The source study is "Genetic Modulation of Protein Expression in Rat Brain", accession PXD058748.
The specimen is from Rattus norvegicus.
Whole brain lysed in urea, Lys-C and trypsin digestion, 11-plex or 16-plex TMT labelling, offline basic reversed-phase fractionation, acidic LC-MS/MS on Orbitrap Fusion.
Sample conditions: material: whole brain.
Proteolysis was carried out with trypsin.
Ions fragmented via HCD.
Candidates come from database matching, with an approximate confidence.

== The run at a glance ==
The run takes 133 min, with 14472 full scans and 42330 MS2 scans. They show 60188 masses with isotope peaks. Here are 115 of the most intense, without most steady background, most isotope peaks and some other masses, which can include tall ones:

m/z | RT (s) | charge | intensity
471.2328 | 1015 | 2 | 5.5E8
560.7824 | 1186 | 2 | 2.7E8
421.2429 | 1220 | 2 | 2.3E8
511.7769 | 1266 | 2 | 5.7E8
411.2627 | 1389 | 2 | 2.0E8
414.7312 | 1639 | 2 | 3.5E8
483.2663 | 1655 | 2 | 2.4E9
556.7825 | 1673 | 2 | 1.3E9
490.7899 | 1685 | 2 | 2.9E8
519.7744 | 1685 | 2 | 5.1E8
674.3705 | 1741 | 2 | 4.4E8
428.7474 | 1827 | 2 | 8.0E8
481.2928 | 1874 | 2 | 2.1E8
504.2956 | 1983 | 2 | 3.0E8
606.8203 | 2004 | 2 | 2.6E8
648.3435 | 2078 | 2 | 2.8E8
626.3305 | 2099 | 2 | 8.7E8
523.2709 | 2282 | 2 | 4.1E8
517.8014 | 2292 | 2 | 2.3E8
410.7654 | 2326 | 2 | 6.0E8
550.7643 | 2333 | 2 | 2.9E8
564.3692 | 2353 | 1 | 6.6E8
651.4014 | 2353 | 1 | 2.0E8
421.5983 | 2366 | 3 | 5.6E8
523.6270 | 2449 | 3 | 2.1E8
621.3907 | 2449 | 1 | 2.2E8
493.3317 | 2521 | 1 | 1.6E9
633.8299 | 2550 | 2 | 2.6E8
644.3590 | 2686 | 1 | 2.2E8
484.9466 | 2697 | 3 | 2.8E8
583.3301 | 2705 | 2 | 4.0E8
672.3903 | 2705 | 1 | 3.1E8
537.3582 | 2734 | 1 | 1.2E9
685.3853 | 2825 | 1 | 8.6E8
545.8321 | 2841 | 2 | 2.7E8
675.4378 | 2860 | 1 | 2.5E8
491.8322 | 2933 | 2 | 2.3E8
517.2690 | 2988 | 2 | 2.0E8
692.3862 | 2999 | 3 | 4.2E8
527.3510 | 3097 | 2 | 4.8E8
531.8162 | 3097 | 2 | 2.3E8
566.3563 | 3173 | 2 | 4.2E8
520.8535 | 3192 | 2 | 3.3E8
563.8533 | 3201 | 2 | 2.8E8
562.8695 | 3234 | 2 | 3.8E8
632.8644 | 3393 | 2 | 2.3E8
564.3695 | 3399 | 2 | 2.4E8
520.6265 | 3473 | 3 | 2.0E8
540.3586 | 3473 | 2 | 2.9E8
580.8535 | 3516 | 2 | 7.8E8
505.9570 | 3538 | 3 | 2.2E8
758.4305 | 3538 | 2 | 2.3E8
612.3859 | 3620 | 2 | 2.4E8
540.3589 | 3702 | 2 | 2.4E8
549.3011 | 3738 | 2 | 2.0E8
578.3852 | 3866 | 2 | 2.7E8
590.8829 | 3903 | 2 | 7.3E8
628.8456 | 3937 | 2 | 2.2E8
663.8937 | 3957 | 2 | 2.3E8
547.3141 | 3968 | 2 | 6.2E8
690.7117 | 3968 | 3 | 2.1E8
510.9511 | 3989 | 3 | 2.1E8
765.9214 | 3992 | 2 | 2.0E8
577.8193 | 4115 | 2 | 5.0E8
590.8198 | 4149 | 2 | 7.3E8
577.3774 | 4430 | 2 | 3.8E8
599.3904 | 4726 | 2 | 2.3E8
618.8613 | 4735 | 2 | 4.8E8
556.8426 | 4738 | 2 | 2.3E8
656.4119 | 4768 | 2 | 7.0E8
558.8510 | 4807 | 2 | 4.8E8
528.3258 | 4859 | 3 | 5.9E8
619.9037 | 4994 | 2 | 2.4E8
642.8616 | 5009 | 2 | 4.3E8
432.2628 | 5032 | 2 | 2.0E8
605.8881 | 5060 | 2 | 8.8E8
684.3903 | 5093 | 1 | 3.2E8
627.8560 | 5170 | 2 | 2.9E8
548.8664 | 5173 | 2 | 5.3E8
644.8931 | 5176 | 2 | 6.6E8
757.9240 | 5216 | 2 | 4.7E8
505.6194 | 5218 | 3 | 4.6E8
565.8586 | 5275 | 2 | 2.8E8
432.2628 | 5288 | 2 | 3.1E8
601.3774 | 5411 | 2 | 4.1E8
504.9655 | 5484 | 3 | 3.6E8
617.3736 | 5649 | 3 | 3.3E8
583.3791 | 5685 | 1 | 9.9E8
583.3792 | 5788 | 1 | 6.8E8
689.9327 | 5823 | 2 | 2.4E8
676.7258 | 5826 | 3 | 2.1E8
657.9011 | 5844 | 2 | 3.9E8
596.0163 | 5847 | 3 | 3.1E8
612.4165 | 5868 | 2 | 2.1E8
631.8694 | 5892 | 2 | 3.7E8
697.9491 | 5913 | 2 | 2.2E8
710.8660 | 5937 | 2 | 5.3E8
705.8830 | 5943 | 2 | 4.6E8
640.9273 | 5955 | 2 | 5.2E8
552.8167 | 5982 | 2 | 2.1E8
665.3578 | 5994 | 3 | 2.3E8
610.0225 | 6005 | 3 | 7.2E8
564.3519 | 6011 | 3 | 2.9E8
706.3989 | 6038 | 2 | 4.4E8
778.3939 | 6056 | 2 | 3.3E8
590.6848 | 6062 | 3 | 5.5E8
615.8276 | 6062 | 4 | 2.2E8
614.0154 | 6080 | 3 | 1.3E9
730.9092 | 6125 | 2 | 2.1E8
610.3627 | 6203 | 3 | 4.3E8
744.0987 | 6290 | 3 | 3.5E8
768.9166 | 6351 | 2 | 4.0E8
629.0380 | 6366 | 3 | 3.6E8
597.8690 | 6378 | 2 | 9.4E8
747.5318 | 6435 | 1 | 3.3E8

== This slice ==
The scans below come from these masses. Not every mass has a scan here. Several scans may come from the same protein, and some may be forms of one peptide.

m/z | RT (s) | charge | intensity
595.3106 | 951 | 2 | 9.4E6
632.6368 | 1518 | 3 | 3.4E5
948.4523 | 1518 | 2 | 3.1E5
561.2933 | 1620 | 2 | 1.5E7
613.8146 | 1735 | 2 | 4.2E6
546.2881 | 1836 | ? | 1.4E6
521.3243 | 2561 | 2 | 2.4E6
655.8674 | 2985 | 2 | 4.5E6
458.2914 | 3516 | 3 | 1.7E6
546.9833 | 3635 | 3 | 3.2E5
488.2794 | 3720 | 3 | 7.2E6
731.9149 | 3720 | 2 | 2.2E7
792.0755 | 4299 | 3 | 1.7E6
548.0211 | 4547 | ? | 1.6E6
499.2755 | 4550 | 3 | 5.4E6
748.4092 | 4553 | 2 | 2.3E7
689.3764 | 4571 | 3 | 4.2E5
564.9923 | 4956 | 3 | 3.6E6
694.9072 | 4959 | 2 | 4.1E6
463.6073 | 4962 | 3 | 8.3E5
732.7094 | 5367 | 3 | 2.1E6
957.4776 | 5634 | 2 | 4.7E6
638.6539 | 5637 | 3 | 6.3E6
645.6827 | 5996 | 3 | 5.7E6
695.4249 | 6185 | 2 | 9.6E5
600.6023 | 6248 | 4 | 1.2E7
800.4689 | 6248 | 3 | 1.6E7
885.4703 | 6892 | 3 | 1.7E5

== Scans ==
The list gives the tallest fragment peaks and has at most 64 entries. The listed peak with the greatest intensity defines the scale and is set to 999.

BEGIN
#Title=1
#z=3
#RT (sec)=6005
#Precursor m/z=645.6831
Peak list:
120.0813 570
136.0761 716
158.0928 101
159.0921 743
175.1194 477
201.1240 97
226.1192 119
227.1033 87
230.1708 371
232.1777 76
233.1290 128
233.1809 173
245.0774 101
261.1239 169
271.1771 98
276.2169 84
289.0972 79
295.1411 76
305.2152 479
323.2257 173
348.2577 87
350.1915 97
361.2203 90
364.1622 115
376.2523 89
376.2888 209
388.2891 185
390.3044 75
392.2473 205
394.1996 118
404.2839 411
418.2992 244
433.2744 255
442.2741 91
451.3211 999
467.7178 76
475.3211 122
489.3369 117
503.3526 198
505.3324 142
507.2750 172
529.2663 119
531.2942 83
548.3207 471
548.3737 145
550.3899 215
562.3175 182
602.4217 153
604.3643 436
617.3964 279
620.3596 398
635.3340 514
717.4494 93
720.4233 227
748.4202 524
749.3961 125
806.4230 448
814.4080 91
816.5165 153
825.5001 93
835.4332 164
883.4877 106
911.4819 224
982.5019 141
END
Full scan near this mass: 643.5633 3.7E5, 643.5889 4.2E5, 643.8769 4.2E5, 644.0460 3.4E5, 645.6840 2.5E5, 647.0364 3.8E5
Peptide matches:
- (tmtpro)-SDAGLYWC(cam)QVK(tmtpro) 0.99
Ions assigned: 451.32: y1 | 550.39: y2 | 392.25: b1 | 507.28: b2 | 635.33: b4 | 748.42: b5 | 911.48: b6 | 720.42: a5 | 883.49: a6 | 136.08: imm Y | 159.09: imm W | 305.22: cleaved tag

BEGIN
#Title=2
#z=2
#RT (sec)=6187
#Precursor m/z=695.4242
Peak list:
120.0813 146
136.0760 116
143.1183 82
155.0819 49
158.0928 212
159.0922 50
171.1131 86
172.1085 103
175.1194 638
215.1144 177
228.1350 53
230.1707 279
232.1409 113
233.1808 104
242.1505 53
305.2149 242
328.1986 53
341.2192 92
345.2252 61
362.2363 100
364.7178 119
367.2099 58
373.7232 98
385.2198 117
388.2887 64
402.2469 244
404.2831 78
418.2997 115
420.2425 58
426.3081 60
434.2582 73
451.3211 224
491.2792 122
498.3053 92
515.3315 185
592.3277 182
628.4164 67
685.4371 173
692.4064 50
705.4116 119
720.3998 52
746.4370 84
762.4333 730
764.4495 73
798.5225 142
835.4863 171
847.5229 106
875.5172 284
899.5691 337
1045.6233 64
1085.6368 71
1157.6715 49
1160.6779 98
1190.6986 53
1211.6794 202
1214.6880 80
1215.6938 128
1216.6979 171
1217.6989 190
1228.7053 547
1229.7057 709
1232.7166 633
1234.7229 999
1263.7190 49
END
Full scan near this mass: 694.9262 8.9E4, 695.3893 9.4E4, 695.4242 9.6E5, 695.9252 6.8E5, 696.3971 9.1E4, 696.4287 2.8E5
Peptide matches:
- (tmtpro)-GETLGIIGLGR 0.99
Ions assigned: 175.12: y1 | 232.14: y2 | 345.23: y3 | 402.25: y4 | 515.33: y5 | 628.42: y6 | 685.44: y7 | 798.52: y8 | 899.57: y9 | 362.24: b1 | 491.28: b2 | 592.33: b3 | 705.41: b4 | 762.43: b5 | 875.52: b6 | 1045.62: b8 | 158.09: y1-NH3 | 215.11: y2-NH3 | 328.20: y3-NH3 | 385.22: y4-NH3 | 498.31: y5-NH3 | 847.52: a6 | 228.14: internal GLG | 341.22: internal GIIG | 305.21: cleaved tag

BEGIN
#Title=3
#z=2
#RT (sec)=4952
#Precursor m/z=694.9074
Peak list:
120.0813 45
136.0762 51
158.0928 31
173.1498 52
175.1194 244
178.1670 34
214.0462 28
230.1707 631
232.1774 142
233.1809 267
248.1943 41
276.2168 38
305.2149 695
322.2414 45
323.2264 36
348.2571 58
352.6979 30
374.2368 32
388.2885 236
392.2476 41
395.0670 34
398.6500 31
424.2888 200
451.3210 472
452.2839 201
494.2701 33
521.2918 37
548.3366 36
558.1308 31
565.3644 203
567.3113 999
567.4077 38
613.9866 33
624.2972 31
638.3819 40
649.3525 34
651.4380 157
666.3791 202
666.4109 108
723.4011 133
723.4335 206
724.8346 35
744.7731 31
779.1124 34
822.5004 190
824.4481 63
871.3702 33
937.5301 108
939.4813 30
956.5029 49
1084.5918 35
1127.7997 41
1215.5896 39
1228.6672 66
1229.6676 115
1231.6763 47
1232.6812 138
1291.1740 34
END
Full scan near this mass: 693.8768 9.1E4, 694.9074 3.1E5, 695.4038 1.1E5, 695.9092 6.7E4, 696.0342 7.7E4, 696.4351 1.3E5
Peptide matches:
- (tmtpro)-FDVGTNK(tmtpro) 0.99
Ions assigned: 451.32: y1 | 565.36: y2 | 666.41: y3 | 723.43: y4 | 822.50: y5 | 937.53: y6 | 452.28: b1 | 567.31: b2 | 666.38: b3 | 723.40: b4 | 824.45: b5 | 548.34: y2-NH3 | 424.29: a1 | 638.38: a3 | 120.08: imm F | 305.21: cleaved tag

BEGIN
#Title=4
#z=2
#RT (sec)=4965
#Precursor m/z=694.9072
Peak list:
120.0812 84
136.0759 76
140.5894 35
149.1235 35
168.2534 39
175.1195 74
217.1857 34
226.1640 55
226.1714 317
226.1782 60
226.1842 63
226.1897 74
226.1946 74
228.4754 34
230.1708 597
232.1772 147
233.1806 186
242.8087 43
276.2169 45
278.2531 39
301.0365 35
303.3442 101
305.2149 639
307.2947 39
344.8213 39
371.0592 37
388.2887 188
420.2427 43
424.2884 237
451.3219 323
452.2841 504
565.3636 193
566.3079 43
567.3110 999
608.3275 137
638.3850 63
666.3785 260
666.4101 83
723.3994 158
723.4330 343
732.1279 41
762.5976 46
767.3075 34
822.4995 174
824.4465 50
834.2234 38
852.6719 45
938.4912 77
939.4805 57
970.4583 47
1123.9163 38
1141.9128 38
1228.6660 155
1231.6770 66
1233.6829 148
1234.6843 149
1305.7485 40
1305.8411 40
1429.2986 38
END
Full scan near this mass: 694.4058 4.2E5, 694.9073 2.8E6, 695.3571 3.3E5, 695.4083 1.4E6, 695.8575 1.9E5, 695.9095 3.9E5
Same precursor as scan 3 and at about the same time. Shared peaks include scan 3's b3, b4, b5, y1, y2, y3, y4 and y5.
Peptide matches:
- (tmtpro)-FDVGTNK(tmtpro) 0.99
Ions assigned: 451.32: y1 | 565.36: y2 | 666.41: y3 | 723.43: y4 | 822.50: y5 | 452.28: b1 | 567.31: b2 | 666.38: b3 | 723.40: b4 | 824.45: b5 | 938.49: b6 | 424.29: a1 | 638.39: a3 | 120.08: imm F | 305.21: cleaved tag

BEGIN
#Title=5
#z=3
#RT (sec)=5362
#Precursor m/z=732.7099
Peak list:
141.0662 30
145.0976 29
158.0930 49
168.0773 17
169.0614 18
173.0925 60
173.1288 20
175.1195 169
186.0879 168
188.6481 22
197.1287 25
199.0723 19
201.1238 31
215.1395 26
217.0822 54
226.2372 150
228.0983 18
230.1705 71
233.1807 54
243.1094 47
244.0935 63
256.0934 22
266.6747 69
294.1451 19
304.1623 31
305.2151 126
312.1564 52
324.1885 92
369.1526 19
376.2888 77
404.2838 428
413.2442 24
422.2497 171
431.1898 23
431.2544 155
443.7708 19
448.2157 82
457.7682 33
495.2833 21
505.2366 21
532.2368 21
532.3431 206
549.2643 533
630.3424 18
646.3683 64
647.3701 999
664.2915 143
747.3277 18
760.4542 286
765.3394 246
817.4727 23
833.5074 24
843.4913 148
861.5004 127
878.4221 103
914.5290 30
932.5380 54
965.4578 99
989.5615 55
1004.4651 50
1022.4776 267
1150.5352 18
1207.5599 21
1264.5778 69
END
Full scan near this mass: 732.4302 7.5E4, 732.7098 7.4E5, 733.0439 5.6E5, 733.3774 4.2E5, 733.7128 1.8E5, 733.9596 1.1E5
Peptide matches:
- (tmtpro)-VQDLTAGGQGSLTDTGSER 0.99
Ions assigned: 175.12: y1 | 304.16: y2 | 448.22: y4 | 549.26: y5 | 664.29: y6 | 765.34: y7 | 878.42: y8 | 965.46: y9 | 1022.48: y10 | 1150.54: y11 | 1207.56: y12 | 1264.58: y13 | 404.28: b1 | 532.34: b2 | 647.37: b3 | 760.45: b4 | 861.50: b5 | 932.54: b6 | 989.56: b7 | 158.09: y1-NH3 | 431.19: y4-NH3 | 532.24: y5-NH3 | 747.33: y7-H2O | 1004.47: y10-H2O | 630.34: b3-NH3 | 843.49: b5-H2O | 914.53: b6-H2O | 376.29: a1 | 833.51: a5 | 145.10: internal TA-CO | 173.09: internal TA | 173.13: internal SL-CO | 186.09: internal GQ | 197.13: internal LT-H2O | 199.07: internal TD-H2O | 201.12: internal SL | 215.14: internal LT | 217.08: internal TD | 243.11: internal GGQ | 244.09: internal QD | 305.22: cleaved tag

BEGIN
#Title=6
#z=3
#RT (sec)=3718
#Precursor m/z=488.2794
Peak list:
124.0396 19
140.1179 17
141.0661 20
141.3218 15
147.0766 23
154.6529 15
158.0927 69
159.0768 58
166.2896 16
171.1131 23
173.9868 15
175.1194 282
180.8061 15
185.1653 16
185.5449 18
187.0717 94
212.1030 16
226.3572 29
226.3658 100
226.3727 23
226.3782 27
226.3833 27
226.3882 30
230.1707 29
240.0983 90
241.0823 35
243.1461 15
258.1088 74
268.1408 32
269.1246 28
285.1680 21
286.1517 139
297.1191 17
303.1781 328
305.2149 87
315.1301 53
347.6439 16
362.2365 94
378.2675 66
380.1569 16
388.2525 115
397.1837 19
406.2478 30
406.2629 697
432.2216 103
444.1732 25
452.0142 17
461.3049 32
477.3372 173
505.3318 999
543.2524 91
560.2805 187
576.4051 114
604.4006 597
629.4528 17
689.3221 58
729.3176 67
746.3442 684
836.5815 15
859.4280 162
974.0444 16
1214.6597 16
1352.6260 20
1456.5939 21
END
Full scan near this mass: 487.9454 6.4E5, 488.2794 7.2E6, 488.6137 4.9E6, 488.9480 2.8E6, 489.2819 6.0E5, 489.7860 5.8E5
Peptide matches:
- (tmtpro)-TVVIGEQEQR 0.99
Ions assigned: 175.12: y1 | 303.18: y2 | 432.22: y3 | 560.28: y4 | 689.32: y5 | 746.34: y6 | 859.43: y7 | 406.26: b1 | 505.33: b2 | 604.40: b3 | 158.09: y1-NH3 | 285.17: y2-H2O | 286.15: y2-NH3 | 543.25: y4-NH3 | 729.32: y6-NH3 | 378.27: a1 | 477.34: a2 | 576.41: a3 | 159.08: internal GE-CO | 171.11: internal IG | 187.07: internal GE | 240.10: internal EQ-H2O | 258.11: internal EQ | 297.12: internal GEQ-H2O | 315.13: internal GEQ | 444.17: internal GEQE | 305.21: cleaved tag

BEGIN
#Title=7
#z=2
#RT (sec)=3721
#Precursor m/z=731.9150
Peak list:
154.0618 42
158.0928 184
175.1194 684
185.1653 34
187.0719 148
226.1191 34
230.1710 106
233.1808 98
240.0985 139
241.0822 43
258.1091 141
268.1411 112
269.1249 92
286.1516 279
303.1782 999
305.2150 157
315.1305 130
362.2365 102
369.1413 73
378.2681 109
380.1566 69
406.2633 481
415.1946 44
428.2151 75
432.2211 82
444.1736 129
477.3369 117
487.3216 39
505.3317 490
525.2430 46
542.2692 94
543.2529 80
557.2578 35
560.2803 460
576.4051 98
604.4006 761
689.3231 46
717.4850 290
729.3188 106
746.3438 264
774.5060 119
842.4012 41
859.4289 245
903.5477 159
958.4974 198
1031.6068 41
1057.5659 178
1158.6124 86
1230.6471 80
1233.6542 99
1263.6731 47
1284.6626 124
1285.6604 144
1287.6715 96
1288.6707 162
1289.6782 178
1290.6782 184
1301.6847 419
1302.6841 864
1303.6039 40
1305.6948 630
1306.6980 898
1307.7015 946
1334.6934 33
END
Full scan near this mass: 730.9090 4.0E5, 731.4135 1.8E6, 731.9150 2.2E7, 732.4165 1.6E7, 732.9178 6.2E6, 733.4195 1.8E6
The same neutral mass as scan 6, at another charge and at about the same time. Recurring here: scan 6's b3, y1, y2, y3, y4, y5, y6 and y7.
Peptide matches:
- (tmtpro)-TVVIGEQEQR 0.99
Ions assigned: 175.12: y1 | 303.18: y2 | 432.22: y3 | 560.28: y4 | 689.32: y5 | 746.34: y6 | 859.43: y7 | 958.50: y8 | 1057.57: y9 | 406.26: b1 | 505.33: b2 | 604.40: b3 | 717.49: b4 | 774.51: b5 | 903.55: b6 | 1031.61: b7 | 158.09: y1-NH3 | 286.15: y2-NH3 | 415.19: y3-NH3 | 542.27: y4-H2O | 543.25: y4-NH3 | 729.32: y6-NH3 | 842.40: y7-NH3 | 487.32: b2-H2O | 378.27: a1 | 477.34: a2 | 576.41: a3 | 187.07: internal GE | 240.10: internal EQ-H2O | 258.11: internal EQ | 315.13: internal GEQ | 428.22: internal IGEQ | 444.17: internal GEQE | 305.22: cleaved tag

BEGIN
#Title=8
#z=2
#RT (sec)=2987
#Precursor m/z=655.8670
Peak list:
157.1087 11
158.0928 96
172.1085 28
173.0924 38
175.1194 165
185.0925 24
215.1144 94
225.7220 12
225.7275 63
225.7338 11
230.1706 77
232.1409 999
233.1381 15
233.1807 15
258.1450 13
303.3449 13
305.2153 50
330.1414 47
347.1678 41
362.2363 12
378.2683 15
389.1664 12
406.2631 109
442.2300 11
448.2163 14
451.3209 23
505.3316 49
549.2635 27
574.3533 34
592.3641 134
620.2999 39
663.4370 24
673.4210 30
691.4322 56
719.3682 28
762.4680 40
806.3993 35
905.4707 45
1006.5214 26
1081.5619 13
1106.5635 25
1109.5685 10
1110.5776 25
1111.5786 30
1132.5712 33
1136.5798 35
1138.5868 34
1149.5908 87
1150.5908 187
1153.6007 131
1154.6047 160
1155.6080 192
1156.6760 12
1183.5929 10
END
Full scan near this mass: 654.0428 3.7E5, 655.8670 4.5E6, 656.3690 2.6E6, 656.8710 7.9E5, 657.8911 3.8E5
Peptide matches:
- (tmtpro)-TVSVATTDGR 0.99
Ions assigned: 175.12: y1 | 232.14: y2 | 347.17: y3 | 448.22: y4 | 549.26: y5 | 620.30: y6 | 719.37: y7 | 806.40: y8 | 905.47: y9 | 406.26: b1 | 505.33: b2 | 592.36: b3 | 691.43: b4 | 762.47: b5 | 157.11: y1-H2O | 158.09: y1-NH3 | 215.11: y2-NH3 | 330.14: y3-NH3 | 574.35: b3-H2O | 673.42: b4-H2O | 378.27: a1 | 663.44: a4 | 173.09: internal AT | 258.15: internal SVA | 389.17: internal ATTD | 305.22: cleaved tag

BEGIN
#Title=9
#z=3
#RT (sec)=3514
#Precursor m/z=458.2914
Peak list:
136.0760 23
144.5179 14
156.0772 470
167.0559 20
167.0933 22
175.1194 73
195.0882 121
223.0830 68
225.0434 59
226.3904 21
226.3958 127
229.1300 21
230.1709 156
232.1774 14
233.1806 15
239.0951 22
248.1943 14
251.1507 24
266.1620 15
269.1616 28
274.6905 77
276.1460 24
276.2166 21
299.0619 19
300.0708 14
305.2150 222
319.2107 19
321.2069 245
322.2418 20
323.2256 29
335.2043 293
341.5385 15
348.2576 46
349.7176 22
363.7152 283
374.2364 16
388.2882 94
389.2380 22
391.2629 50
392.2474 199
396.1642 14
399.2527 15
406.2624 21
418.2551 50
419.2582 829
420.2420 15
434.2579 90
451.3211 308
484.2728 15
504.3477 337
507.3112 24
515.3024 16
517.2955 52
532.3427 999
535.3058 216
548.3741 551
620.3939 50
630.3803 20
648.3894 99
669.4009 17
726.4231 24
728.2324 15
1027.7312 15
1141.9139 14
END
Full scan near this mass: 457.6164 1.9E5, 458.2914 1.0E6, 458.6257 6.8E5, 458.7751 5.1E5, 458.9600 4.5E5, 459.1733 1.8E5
Peptide matches:
- (tmtpro)-NIHGVPK(tmtpro) 0.95
Ions assigned: 451.32: y1 | 548.37: y2 | 274.69: y2²⁺ | 419.26: b1 | 532.34: b2 | 669.40: b3 | 335.20: b3²⁺ | 726.42: b4 | 363.72: b4²⁺ | 391.26: a1 | 504.35: a2 | 167.09: internal HG-CO | 195.09: internal HG | 251.15: internal IH | 305.22: cleaved tag

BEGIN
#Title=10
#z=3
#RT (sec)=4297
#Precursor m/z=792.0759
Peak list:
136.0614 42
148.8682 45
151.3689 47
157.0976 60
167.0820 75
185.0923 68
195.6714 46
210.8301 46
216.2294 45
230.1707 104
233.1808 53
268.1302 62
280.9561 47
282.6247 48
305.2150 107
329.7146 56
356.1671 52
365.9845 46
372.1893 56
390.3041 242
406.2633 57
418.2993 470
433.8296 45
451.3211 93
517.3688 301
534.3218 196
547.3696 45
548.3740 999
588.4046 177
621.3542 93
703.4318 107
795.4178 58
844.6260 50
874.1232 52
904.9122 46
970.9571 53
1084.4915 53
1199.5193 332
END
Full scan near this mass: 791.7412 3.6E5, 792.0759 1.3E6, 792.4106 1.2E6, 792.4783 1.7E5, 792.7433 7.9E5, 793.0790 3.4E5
Peptide matches:
- (tmtpro)-TQSSSC(cam)EDLPSTTQPK(tmtpro) 0.99
Ions assigned: 451.32: y1 | 548.37: y2 | 406.26: b1 | 534.32: b2 | 621.35: b3 | 795.42: b5 | 1084.49: b7 | 1199.52: b8 | 157.10: internal PS-CO | 167.08: internal PS-H2O | 185.09: internal PS | 305.22: cleaved tag

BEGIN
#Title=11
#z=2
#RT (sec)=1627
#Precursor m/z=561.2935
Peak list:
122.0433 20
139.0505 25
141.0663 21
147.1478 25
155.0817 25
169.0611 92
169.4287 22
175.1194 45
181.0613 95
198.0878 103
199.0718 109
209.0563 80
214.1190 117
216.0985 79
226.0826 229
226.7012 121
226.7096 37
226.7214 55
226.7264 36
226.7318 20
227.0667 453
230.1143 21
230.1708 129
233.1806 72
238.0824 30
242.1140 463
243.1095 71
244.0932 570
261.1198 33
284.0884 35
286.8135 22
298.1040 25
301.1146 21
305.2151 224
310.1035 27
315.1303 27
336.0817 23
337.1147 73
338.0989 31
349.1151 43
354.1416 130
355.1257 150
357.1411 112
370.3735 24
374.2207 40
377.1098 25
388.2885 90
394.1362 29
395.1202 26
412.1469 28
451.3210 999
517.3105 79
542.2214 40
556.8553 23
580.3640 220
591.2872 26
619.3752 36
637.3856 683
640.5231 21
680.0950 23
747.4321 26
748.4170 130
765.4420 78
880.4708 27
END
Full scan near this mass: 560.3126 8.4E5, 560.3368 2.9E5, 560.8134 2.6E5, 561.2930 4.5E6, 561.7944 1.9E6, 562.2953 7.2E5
Peptide matches:
- (ac)-AQDQGEK(tmtpro) 0.80
- something unlisted 0.20
Ions assigned: 451.32: y1 | 580.36: y2 | 637.39: y3 | 765.44: y4 | 880.47: y5 | 242.11: b2 | 357.14: b3 | 542.22: b5 | 619.38: y3-H2O | 747.43: y4-H2O | 748.42: y4-NH3 | 374.22: y4-H2O²⁺ | 214.12: a2 | 216.10: internal QD-CO | 244.09: internal QD | 301.11: internal DQG | 315.13: internal QGE | 305.22: cleaved tag

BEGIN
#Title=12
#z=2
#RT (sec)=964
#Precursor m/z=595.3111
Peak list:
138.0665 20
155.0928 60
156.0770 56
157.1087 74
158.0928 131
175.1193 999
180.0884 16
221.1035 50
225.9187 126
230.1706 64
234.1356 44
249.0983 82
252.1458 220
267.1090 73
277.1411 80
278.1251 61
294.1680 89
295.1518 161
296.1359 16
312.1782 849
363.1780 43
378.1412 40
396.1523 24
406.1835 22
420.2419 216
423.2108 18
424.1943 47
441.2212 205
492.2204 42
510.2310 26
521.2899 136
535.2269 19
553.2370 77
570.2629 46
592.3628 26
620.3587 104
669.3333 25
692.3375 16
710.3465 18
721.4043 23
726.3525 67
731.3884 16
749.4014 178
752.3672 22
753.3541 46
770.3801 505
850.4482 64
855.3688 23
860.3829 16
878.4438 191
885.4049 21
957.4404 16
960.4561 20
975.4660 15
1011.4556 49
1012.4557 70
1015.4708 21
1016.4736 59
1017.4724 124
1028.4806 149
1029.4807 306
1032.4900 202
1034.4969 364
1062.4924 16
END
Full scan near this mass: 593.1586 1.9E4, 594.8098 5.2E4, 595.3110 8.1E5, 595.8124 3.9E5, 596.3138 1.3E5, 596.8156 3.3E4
Peptide matches:
- (tmtpro)-DTVEEHR 0.99
Ions assigned: 175.12: y1 | 312.18: y2 | 441.22: y3 | 570.26: y4 | 669.33: y5 | 770.38: y6 | 420.24: b1 | 521.29: b2 | 620.36: b3 | 749.40: b4 | 878.44: b5 | 157.11: y1-H2O | 158.09: y1-NH3 | 294.17: y2-H2O | 295.15: y2-NH3 | 423.21: y3-H2O | 424.19: y3-NH3 | 553.24: y4-NH3 | 752.37: y6-H2O | 753.35: y6-NH3 | 731.39: b4-H2O | 592.36: a3 | 721.40: a4 | 850.45: a5 | 249.10: internal EH-H2O | 267.11: internal EH | 378.14: internal EEH-H2O | 396.15: internal EEH

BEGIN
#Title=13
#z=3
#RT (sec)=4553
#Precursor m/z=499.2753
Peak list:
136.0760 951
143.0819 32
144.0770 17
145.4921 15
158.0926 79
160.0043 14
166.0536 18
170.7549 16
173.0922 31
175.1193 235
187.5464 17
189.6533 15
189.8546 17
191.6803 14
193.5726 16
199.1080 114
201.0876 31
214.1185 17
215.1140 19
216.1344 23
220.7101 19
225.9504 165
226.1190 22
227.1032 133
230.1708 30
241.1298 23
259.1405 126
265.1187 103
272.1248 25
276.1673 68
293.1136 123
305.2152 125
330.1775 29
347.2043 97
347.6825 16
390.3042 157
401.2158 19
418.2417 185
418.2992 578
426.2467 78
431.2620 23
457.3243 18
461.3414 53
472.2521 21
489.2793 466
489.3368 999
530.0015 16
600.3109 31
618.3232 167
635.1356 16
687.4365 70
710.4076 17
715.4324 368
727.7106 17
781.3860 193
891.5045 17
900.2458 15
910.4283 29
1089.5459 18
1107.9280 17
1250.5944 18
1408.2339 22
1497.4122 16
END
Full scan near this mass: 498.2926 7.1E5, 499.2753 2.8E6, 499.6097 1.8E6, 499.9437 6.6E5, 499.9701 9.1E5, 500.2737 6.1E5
Peptide matches:
- (tmtpro)-LAPEYEAAATR 0.99
Ions assigned: 175.12: y1 | 276.17: y2 | 347.20: y3 | 418.24: y4 | 489.28: y5 | 618.32: y6 | 781.39: y7 | 910.43: y8 | 418.30: b1 | 489.34: b2 | 715.43: b4 | 158.09: y1-NH3 | 259.14: y2-NH3 | 330.18: y3-NH3 | 401.22: y4-NH3 | 472.25: y5-NH3 | 600.31: y6-H2O | 390.30: a1 | 461.34: a2 | 687.44: a4 | 143.08: internal AA | 173.09: internal AT | 199.11: internal PE-CO | 201.09: internal EA | 214.12: internal AAA | 227.10: internal PE | 265.12: internal EY-CO | 272.12: internal EAA | 293.11: internal EY | 136.08: imm Y | 305.22: cleaved tag

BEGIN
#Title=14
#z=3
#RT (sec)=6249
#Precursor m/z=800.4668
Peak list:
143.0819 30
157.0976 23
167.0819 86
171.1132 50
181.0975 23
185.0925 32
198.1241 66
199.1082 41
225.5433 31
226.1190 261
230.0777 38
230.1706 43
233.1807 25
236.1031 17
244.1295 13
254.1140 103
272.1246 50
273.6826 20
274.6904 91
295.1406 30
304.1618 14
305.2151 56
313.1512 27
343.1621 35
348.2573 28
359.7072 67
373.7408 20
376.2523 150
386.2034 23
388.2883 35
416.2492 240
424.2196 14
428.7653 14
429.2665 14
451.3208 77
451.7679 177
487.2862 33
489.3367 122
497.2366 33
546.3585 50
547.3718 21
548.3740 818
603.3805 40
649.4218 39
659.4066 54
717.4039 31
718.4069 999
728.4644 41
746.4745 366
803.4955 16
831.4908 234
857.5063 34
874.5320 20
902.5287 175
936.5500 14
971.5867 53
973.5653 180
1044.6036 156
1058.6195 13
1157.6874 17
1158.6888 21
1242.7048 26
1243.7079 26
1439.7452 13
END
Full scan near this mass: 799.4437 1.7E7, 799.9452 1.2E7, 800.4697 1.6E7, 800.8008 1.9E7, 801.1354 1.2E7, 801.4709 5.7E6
Peptide matches:
- (tmtpro)-ALGGDLAAAIPSSPQPTPK(tmtpro) 0.99
Ions assigned: 451.32: y1 | 548.37: y2 | 274.69: y2²⁺ | 649.42: y3 | 746.47: y4 | 373.74: y4²⁺ | 874.53: y5 | 971.59: y6 | 1058.62: y7 | 1242.70: y9 | 376.25: b1 | 489.34: b2 | 546.36: b3 | 603.38: b4 | 718.41: b5 | 831.49: b6 | 902.53: b7 | 973.57: b8 | 1044.60: b9 | 1157.69: b10 | 728.46: y4-H2O | 857.51: y5-NH3 | 428.77: y5-H2O²⁺ | 348.26: a1 | 803.50: a6 | 143.08: internal AA | 157.10: internal PS-CO | 167.08: internal PS-H2O | 171.11: internal LG | 181.10: internal PT-H2O | 185.09: internal PS | 198.12: internal PQ-CO | 199.11: internal PT | 226.12: internal PQ | 230.08: internal GGD | 254.11: internal PSS-H2O | 272.12: internal PSS | 295.14: internal SPQ-H2O | 313.15: internal SPQ | 343.16: internal LGGD | 424.22: internal PQPT | 497.24: internal PSSPQ | 305.22: cleaved tag | 429.27: y5-H2O²⁺ M+1 | 1158.69: b10 M+1 | 1243.71: y9 M+1

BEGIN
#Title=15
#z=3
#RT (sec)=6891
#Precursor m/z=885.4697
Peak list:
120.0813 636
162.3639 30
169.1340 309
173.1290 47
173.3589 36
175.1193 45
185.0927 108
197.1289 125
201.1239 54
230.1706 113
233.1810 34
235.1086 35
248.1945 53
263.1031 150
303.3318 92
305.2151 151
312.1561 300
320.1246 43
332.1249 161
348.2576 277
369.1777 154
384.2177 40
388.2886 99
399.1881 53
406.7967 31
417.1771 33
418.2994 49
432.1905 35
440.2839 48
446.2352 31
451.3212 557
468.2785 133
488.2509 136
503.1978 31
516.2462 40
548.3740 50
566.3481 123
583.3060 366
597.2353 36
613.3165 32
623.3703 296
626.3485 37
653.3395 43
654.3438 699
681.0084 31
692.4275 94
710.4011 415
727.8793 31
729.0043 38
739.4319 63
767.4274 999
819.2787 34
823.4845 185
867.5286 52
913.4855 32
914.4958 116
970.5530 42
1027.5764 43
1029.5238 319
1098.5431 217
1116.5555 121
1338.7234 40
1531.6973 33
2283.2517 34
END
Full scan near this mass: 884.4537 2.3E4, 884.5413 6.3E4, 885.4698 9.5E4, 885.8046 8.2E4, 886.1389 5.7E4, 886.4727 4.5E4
Peptide matches:
- (tmtpro)-YDAIFDSLSPVDGFLSGDK(tmtpro) 0.99
Ions assigned: 451.32: y1 | 566.35: y2 | 623.37: y3 | 710.40: y4 | 823.48: y5 | 970.55: y6 | 1027.58: y7 | 1338.72: y10 | 468.28: b1 | 583.31: b2 | 654.34: b3 | 767.43: b4 | 914.50: b5 | 1029.52: b6 | 1116.56: b7 | 1098.54: b7-H2O | 440.28: a1 | 626.35: a3 | 739.43: a4 | 169.13: internal PV-CO | 173.13: internal SL-CO | 185.09: internal SP | 197.13: internal PV | 201.12: internal SL | 235.11: internal FD-CO | 263.10: internal FD | 312.16: internal PVD | 320.12: internal DGF | 369.18: internal PVDG | 399.19: internal SPVD | 516.25: internal PVDGF | 120.08: imm F | 305.22: cleaved tag

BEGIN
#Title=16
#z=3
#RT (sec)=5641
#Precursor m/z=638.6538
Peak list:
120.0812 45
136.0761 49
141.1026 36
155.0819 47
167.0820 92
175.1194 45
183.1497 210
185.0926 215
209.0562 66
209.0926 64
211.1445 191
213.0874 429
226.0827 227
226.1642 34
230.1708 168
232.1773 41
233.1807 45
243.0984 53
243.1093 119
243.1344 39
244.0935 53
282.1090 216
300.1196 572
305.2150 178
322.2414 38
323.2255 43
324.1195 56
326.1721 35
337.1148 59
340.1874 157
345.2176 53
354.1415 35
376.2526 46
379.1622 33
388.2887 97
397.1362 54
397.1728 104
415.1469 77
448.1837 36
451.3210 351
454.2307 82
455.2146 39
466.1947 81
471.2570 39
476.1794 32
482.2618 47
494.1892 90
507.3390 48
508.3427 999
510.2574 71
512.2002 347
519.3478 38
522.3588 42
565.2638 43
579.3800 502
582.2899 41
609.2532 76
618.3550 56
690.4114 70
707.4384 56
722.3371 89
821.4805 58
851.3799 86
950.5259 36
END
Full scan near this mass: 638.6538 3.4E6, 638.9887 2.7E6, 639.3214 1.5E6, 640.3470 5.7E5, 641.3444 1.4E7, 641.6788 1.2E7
Peptide matches:
- (ac)-AEPDPSDPLENQAGK(tmtpro) 0.99
Ions assigned: 451.32: y1 | 226.16: y1²⁺ | 508.34: y2 | 579.38: y3 | 707.44: y4 | 821.48: y5 | 950.53: y6 | 243.10: b2 | 690.41: y4-NH3 | 282.11: internal DPS-H2O | 300.12: internal DPS | 326.17: internal DPL | 340.19: internal PLE | 397.17: internal PDPS | 415.15: internal DPSD | 454.23: internal PLEN | 455.21: internal DPLE | 510.26: internal PSDPL | 512.20: internal PDPSD | 582.29: internal PLENQ | 609.25: internal PDPSDP | 305.22: cleaved tag

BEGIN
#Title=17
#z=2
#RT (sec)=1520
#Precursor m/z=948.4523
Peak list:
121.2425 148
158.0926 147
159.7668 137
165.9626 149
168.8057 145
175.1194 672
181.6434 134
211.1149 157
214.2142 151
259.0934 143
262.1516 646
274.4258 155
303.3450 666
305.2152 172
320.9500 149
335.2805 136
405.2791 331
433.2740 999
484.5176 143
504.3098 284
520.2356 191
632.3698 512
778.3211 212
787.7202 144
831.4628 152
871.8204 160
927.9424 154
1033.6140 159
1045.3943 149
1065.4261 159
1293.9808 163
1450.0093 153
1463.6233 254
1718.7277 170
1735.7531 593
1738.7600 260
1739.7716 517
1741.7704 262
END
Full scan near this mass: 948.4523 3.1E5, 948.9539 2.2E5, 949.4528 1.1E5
Peptide matches:
- (tmtpro)-QAQAQGTEEEEESR 0.99
Ions assigned: 175.12: y1 | 262.15: y2 | 520.24: y4 | 778.32: y6 | 1065.43: y9 | 1463.62: y13 | 433.27: b1 | 504.31: b2 | 632.37: b3 | 831.46: b5 | 158.09: y1-NH3 | 405.28: a1 | 259.09: internal EE | 305.22: cleaved tag

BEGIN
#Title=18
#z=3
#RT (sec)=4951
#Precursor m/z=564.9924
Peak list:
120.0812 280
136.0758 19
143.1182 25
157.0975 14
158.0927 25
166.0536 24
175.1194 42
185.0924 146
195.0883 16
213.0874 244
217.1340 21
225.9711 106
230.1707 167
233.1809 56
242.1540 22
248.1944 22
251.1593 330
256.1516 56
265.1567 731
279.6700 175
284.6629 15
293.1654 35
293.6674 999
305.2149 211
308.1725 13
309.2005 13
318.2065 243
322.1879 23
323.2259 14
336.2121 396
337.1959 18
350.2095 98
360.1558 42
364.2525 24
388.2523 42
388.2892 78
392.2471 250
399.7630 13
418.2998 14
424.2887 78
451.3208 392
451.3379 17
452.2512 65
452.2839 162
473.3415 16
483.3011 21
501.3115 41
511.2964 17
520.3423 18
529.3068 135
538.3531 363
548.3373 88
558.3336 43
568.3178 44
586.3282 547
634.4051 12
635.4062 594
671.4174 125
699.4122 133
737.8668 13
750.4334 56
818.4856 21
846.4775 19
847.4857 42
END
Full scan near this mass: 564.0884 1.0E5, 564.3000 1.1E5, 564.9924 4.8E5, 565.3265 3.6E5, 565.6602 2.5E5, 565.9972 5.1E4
Peptide matches:
- (tmtpro)-SHGIFPDPSK(tmtpro) 0.99
Ions assigned: 451.32: y1 | 538.35: y2 | 635.41: y3 | 318.21: y3²⁺ | 750.43: y4 | 847.49: y5 | 392.25: b1 | 529.31: b2 | 265.16: b2²⁺ | 586.33: b3 | 293.67: b3²⁺ | 699.41: b4 | 350.21: b4²⁺ | 846.48: b5 | 520.34: y2-H2O | 309.20: y3-H2O²⁺ | 511.30: b2-H2O | 256.15: b2-H2O²⁺ | 568.32: b3-H2O | 284.66: b3-H2O²⁺ | 364.25: a1 | 501.31: a2 | 558.33: a3 | 671.42: a4 | 818.49: a5 | 157.10: internal PS-CO | 185.09: internal PS | 195.09: internal HG | 213.09: internal PD | 308.17: internal HGI | 360.16: internal FPD | 120.08: imm F | 305.21: cleaved tag

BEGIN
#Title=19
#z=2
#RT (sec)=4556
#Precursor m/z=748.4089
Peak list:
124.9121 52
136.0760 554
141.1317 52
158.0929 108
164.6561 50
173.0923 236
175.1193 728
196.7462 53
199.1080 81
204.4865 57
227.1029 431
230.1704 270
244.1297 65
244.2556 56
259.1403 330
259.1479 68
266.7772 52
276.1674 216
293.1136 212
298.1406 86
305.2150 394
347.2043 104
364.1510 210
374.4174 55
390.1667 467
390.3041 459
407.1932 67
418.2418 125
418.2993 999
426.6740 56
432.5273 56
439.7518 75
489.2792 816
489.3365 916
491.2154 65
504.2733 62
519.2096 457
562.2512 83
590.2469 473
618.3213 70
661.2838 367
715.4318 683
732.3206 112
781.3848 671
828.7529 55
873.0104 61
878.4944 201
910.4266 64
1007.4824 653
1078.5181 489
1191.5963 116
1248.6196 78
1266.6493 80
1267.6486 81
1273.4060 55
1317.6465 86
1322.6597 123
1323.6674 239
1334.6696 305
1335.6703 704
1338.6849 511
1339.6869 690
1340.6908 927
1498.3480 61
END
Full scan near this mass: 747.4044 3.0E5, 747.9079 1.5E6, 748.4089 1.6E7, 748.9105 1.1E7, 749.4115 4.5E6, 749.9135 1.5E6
Same neutral mass as scan 13, in a different charge state and at about the same time. Shared peaks include that scan's y1, y2, y3, y4, y5, y6, y7 and y8.
Peptide matches:
- (tmtpro)-LAPEYEAAATR 0.99
Ions assigned: 175.12: y1 | 276.17: y2 | 347.20: y3 | 418.24: y4 | 489.28: y5 | 618.32: y6 | 781.38: y7 | 910.43: y8 | 1007.48: y9 | 1078.52: y10 | 418.30: b1 | 489.34: b2 | 715.43: b4 | 878.49: b5 | 158.09: y1-NH3 | 259.14: y2-NH3 | 390.30: a1 | 173.09: internal AT | 199.11: internal PE-CO | 227.10: internal PE | 244.13: internal AAT | 293.11: internal EY | 298.14: internal APE | 364.15: internal YEA | 390.17: internal PEY | 519.21: internal PEYE | 590.25: internal PEYEA | 661.28: internal PEYEAA | 136.08: imm Y | 305.22: cleaved tag

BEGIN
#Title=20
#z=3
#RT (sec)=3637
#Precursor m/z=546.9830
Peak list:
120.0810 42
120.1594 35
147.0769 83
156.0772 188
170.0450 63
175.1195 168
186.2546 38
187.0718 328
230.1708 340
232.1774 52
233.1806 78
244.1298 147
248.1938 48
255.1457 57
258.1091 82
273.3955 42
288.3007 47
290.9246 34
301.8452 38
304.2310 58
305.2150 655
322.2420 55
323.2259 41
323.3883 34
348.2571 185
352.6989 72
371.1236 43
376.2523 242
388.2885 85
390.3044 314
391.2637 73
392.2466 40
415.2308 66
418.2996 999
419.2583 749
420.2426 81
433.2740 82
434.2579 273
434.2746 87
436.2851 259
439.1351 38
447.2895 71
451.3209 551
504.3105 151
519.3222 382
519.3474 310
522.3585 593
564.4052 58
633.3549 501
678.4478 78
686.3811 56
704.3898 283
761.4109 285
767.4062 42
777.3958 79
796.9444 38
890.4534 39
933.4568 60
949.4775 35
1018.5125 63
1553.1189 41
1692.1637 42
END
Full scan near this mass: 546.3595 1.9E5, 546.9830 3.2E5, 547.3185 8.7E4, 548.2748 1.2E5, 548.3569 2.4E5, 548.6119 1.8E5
Peptide matches:
- (tmtpro)-AAGEAGEAGVAK(tmtpro) 0.99
Ions assigned: 451.32: y1 | 522.36: y2 | 678.45: y4 | 376.25: b1 | 447.29: b2 | 504.31: b3 | 633.35: b4 | 704.39: b5 | 761.41: b6 | 890.45: b7 | 1018.51: b9 | 686.38: b5-H2O | 348.26: a1 | 258.11: internal AGE | 305.22: cleaved tag

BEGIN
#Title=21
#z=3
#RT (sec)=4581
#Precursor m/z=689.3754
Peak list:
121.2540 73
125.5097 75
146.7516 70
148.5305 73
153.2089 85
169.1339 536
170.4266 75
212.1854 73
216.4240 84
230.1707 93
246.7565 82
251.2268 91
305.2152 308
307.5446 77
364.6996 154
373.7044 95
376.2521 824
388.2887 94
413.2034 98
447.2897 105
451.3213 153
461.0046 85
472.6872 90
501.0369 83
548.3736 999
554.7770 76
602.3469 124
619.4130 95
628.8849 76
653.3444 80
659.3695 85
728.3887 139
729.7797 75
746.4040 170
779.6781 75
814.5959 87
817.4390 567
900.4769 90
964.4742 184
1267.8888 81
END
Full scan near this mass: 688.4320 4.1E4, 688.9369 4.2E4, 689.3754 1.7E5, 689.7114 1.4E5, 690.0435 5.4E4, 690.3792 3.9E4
Peptide matches:
- (tmtpro)-APEGSAM(ox)PVTDAAPK(tmtpro) 0.99
Ions assigned: 451.32: y1 | 548.37: y2 | 619.41: y3 | 376.25: b1 | 602.35: b3 | 659.37: b4 | 746.40: b5 | 817.44: b6 | 964.47: b7 | 728.39: b5-H2O | 900.48: b7-CH4SO | 413.20: internal PVTD | 305.22: cleaved tag

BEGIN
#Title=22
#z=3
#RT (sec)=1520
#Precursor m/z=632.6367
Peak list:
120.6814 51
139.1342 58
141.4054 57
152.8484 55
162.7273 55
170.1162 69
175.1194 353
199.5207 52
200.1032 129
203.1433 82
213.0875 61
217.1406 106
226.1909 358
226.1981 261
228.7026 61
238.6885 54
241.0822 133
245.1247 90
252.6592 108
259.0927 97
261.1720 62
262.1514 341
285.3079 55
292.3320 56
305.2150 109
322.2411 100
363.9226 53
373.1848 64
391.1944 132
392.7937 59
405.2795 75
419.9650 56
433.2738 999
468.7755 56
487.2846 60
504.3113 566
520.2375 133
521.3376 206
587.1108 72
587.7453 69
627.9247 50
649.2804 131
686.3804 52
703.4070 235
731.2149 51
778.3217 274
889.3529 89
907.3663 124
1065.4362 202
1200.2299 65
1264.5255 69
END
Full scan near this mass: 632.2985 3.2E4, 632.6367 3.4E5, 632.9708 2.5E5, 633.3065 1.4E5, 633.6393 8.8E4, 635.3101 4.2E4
Same neutral mass as scan 17, in a different charge state and at about the same time. The peaks in common include scan 17's b1, b2, y1, y2, y4, y6 and y9.
Peptide matches:
- (tmtpro)-QAQAQGTEEEEESR 0.99
Ions assigned: 175.12: y1 | 262.15: y2 | 391.19: y3 | 520.24: y4 | 649.28: y5 | 778.32: y6 | 907.37: y7 | 1065.44: y9 | 1264.53: y11 | 433.27: b1 | 504.31: b2 | 703.41: b4 | 245.12: y2-NH3 | 373.18: y3-H2O | 889.35: y7-H2O | 487.28: b2-NH3 | 686.38: b4-NH3 | 405.28: a1 | 200.10: internal AQ | 241.08: internal EE-H2O | 259.09: internal EE | 305.22: cleaved tag

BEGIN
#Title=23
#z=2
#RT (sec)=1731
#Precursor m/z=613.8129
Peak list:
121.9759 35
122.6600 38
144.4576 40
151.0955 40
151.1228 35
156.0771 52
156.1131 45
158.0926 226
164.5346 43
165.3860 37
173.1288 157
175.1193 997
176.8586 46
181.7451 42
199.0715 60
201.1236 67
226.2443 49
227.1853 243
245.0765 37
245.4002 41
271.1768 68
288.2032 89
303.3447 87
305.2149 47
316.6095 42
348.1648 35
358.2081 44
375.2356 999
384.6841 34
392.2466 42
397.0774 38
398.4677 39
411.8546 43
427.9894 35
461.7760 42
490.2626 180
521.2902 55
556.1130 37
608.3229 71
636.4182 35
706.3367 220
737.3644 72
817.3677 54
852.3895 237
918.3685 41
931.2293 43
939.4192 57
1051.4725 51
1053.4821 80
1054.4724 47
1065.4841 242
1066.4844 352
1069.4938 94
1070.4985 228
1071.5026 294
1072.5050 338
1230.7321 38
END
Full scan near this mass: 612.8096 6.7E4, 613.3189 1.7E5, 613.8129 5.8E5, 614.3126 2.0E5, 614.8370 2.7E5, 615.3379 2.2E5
Peptide matches:
- (tmtpro)-SESEDSIR 0.99
Ions assigned: 175.12: y1 | 288.20: y2 | 375.24: y3 | 490.26: y4 | 706.34: y6 | 392.25: b1 | 521.29: b2 | 608.32: b3 | 737.36: b4 | 852.39: b5 | 939.42: b6 | 158.09: y1-NH3 | 271.18: y2-NH3 | 358.21: y3-NH3 | 817.37: y7-H2O | 173.13: internal SI-CO | 201.12: internal SI | 245.08: internal ED | 305.21: cleaved tag

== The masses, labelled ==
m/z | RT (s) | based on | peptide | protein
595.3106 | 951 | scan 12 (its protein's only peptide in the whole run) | (tmtpro)-DTVEEHR | Wars1 (rests on one peptide)
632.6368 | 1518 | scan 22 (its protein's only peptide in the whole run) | (tmtpro)-QAQAQGTEEEEESR | Dnajc17 (rests on one peptide)
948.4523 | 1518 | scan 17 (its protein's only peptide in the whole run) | (tmtpro)-QAQAQGTEEEEESR | Dnajc17 (rests on one peptide)
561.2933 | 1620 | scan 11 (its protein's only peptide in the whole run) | (ac)-AQDQGEK(tmtpro) (uncertain) | Rpl11, if the peptide is right (rests on one peptide)
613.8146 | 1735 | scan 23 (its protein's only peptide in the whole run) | (tmtpro)-SESEDSIR | Scn1a (rests on one peptide)
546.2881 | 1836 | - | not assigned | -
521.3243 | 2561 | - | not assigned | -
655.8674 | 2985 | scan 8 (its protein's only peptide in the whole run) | (tmtpro)-TVSVATTDGR | Lrp8 (rests on one peptide)
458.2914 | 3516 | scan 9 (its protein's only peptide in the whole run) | (tmtpro)-NIHGVPK(tmtpro) | N4bp2l1 (rests on one peptide)
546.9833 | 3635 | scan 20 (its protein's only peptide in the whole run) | (tmtpro)-AAGEAGEAGVAK(tmtpro) | Ess2 (rests on one peptide)
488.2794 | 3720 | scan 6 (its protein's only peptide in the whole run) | (tmtpro)-TVVIGEQEQR | Prune2 (rests on one peptide)
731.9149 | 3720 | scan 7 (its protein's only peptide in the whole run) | (tmtpro)-TVVIGEQEQR | Prune2 (rests on one peptide)
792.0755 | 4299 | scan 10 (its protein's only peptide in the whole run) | (tmtpro)-TQSSSC(cam)EDLPSTTQPK(tmtpro) | Cask (rests on one peptide)
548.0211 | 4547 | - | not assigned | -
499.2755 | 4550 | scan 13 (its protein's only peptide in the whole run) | (tmtpro)-LAPEYEAAATR | Pdia3 (rests on one peptide)
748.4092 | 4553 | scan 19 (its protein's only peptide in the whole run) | (tmtpro)-LAPEYEAAATR | Pdia3 (rests on one peptide)
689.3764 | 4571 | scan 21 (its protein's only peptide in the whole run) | (tmtpro)-APEGSAM(ox)PVTDAAPK(tmtpro) | Septin9 (rests on one peptide)
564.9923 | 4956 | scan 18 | (tmtpro)-SHGIFPDPSK(tmtpro) | Pclo
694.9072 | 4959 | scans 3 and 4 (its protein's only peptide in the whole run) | (tmtpro)-FDVGTNK(tmtpro) | Inpp5j (rests on one peptide)
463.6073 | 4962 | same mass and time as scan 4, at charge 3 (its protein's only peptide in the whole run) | (tmtpro)-FDVGTNK(tmtpro) | Inpp5j (rests on one peptide)
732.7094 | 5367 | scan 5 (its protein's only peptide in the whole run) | (tmtpro)-VQDLTAGGQGSLTDTGSER | Txlna (rests on one peptide)
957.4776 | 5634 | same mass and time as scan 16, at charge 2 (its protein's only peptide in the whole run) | (ac)-AEPDPSDPLENQAGK(tmtpro) | Sirt2 (rests on one peptide)
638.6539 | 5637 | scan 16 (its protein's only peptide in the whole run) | (ac)-AEPDPSDPLENQAGK(tmtpro) | Sirt2 (rests on one peptide)
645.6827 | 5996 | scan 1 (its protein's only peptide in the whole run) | (tmtpro)-SDAGLYWC(cam)QVK(tmtpro) | Tyro3 (rests on one peptide)
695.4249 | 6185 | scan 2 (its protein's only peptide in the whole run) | (tmtpro)-GETLGIIGLGR | Ctbp1 (rests on one peptide)
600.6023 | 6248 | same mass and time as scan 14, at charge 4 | (tmtpro)-ALGGDLAAAIPSSPQPTPK(tmtpro) | Pclo
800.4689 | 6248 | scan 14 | (tmtpro)-ALGGDLAAAIPSSPQPTPK(tmtpro) | Pclo
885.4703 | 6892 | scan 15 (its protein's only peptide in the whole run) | (tmtpro)-YDAIFDSLSPVDGFLSGDK(tmtpro) | Eps15 (rests on one peptide)

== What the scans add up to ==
- Scans 14 and 18: 2 peptides of Protein piccolo (Pclo, Q9JKS6). These scans cover residues 579-597 and 4801-4810 of its 5085 residues.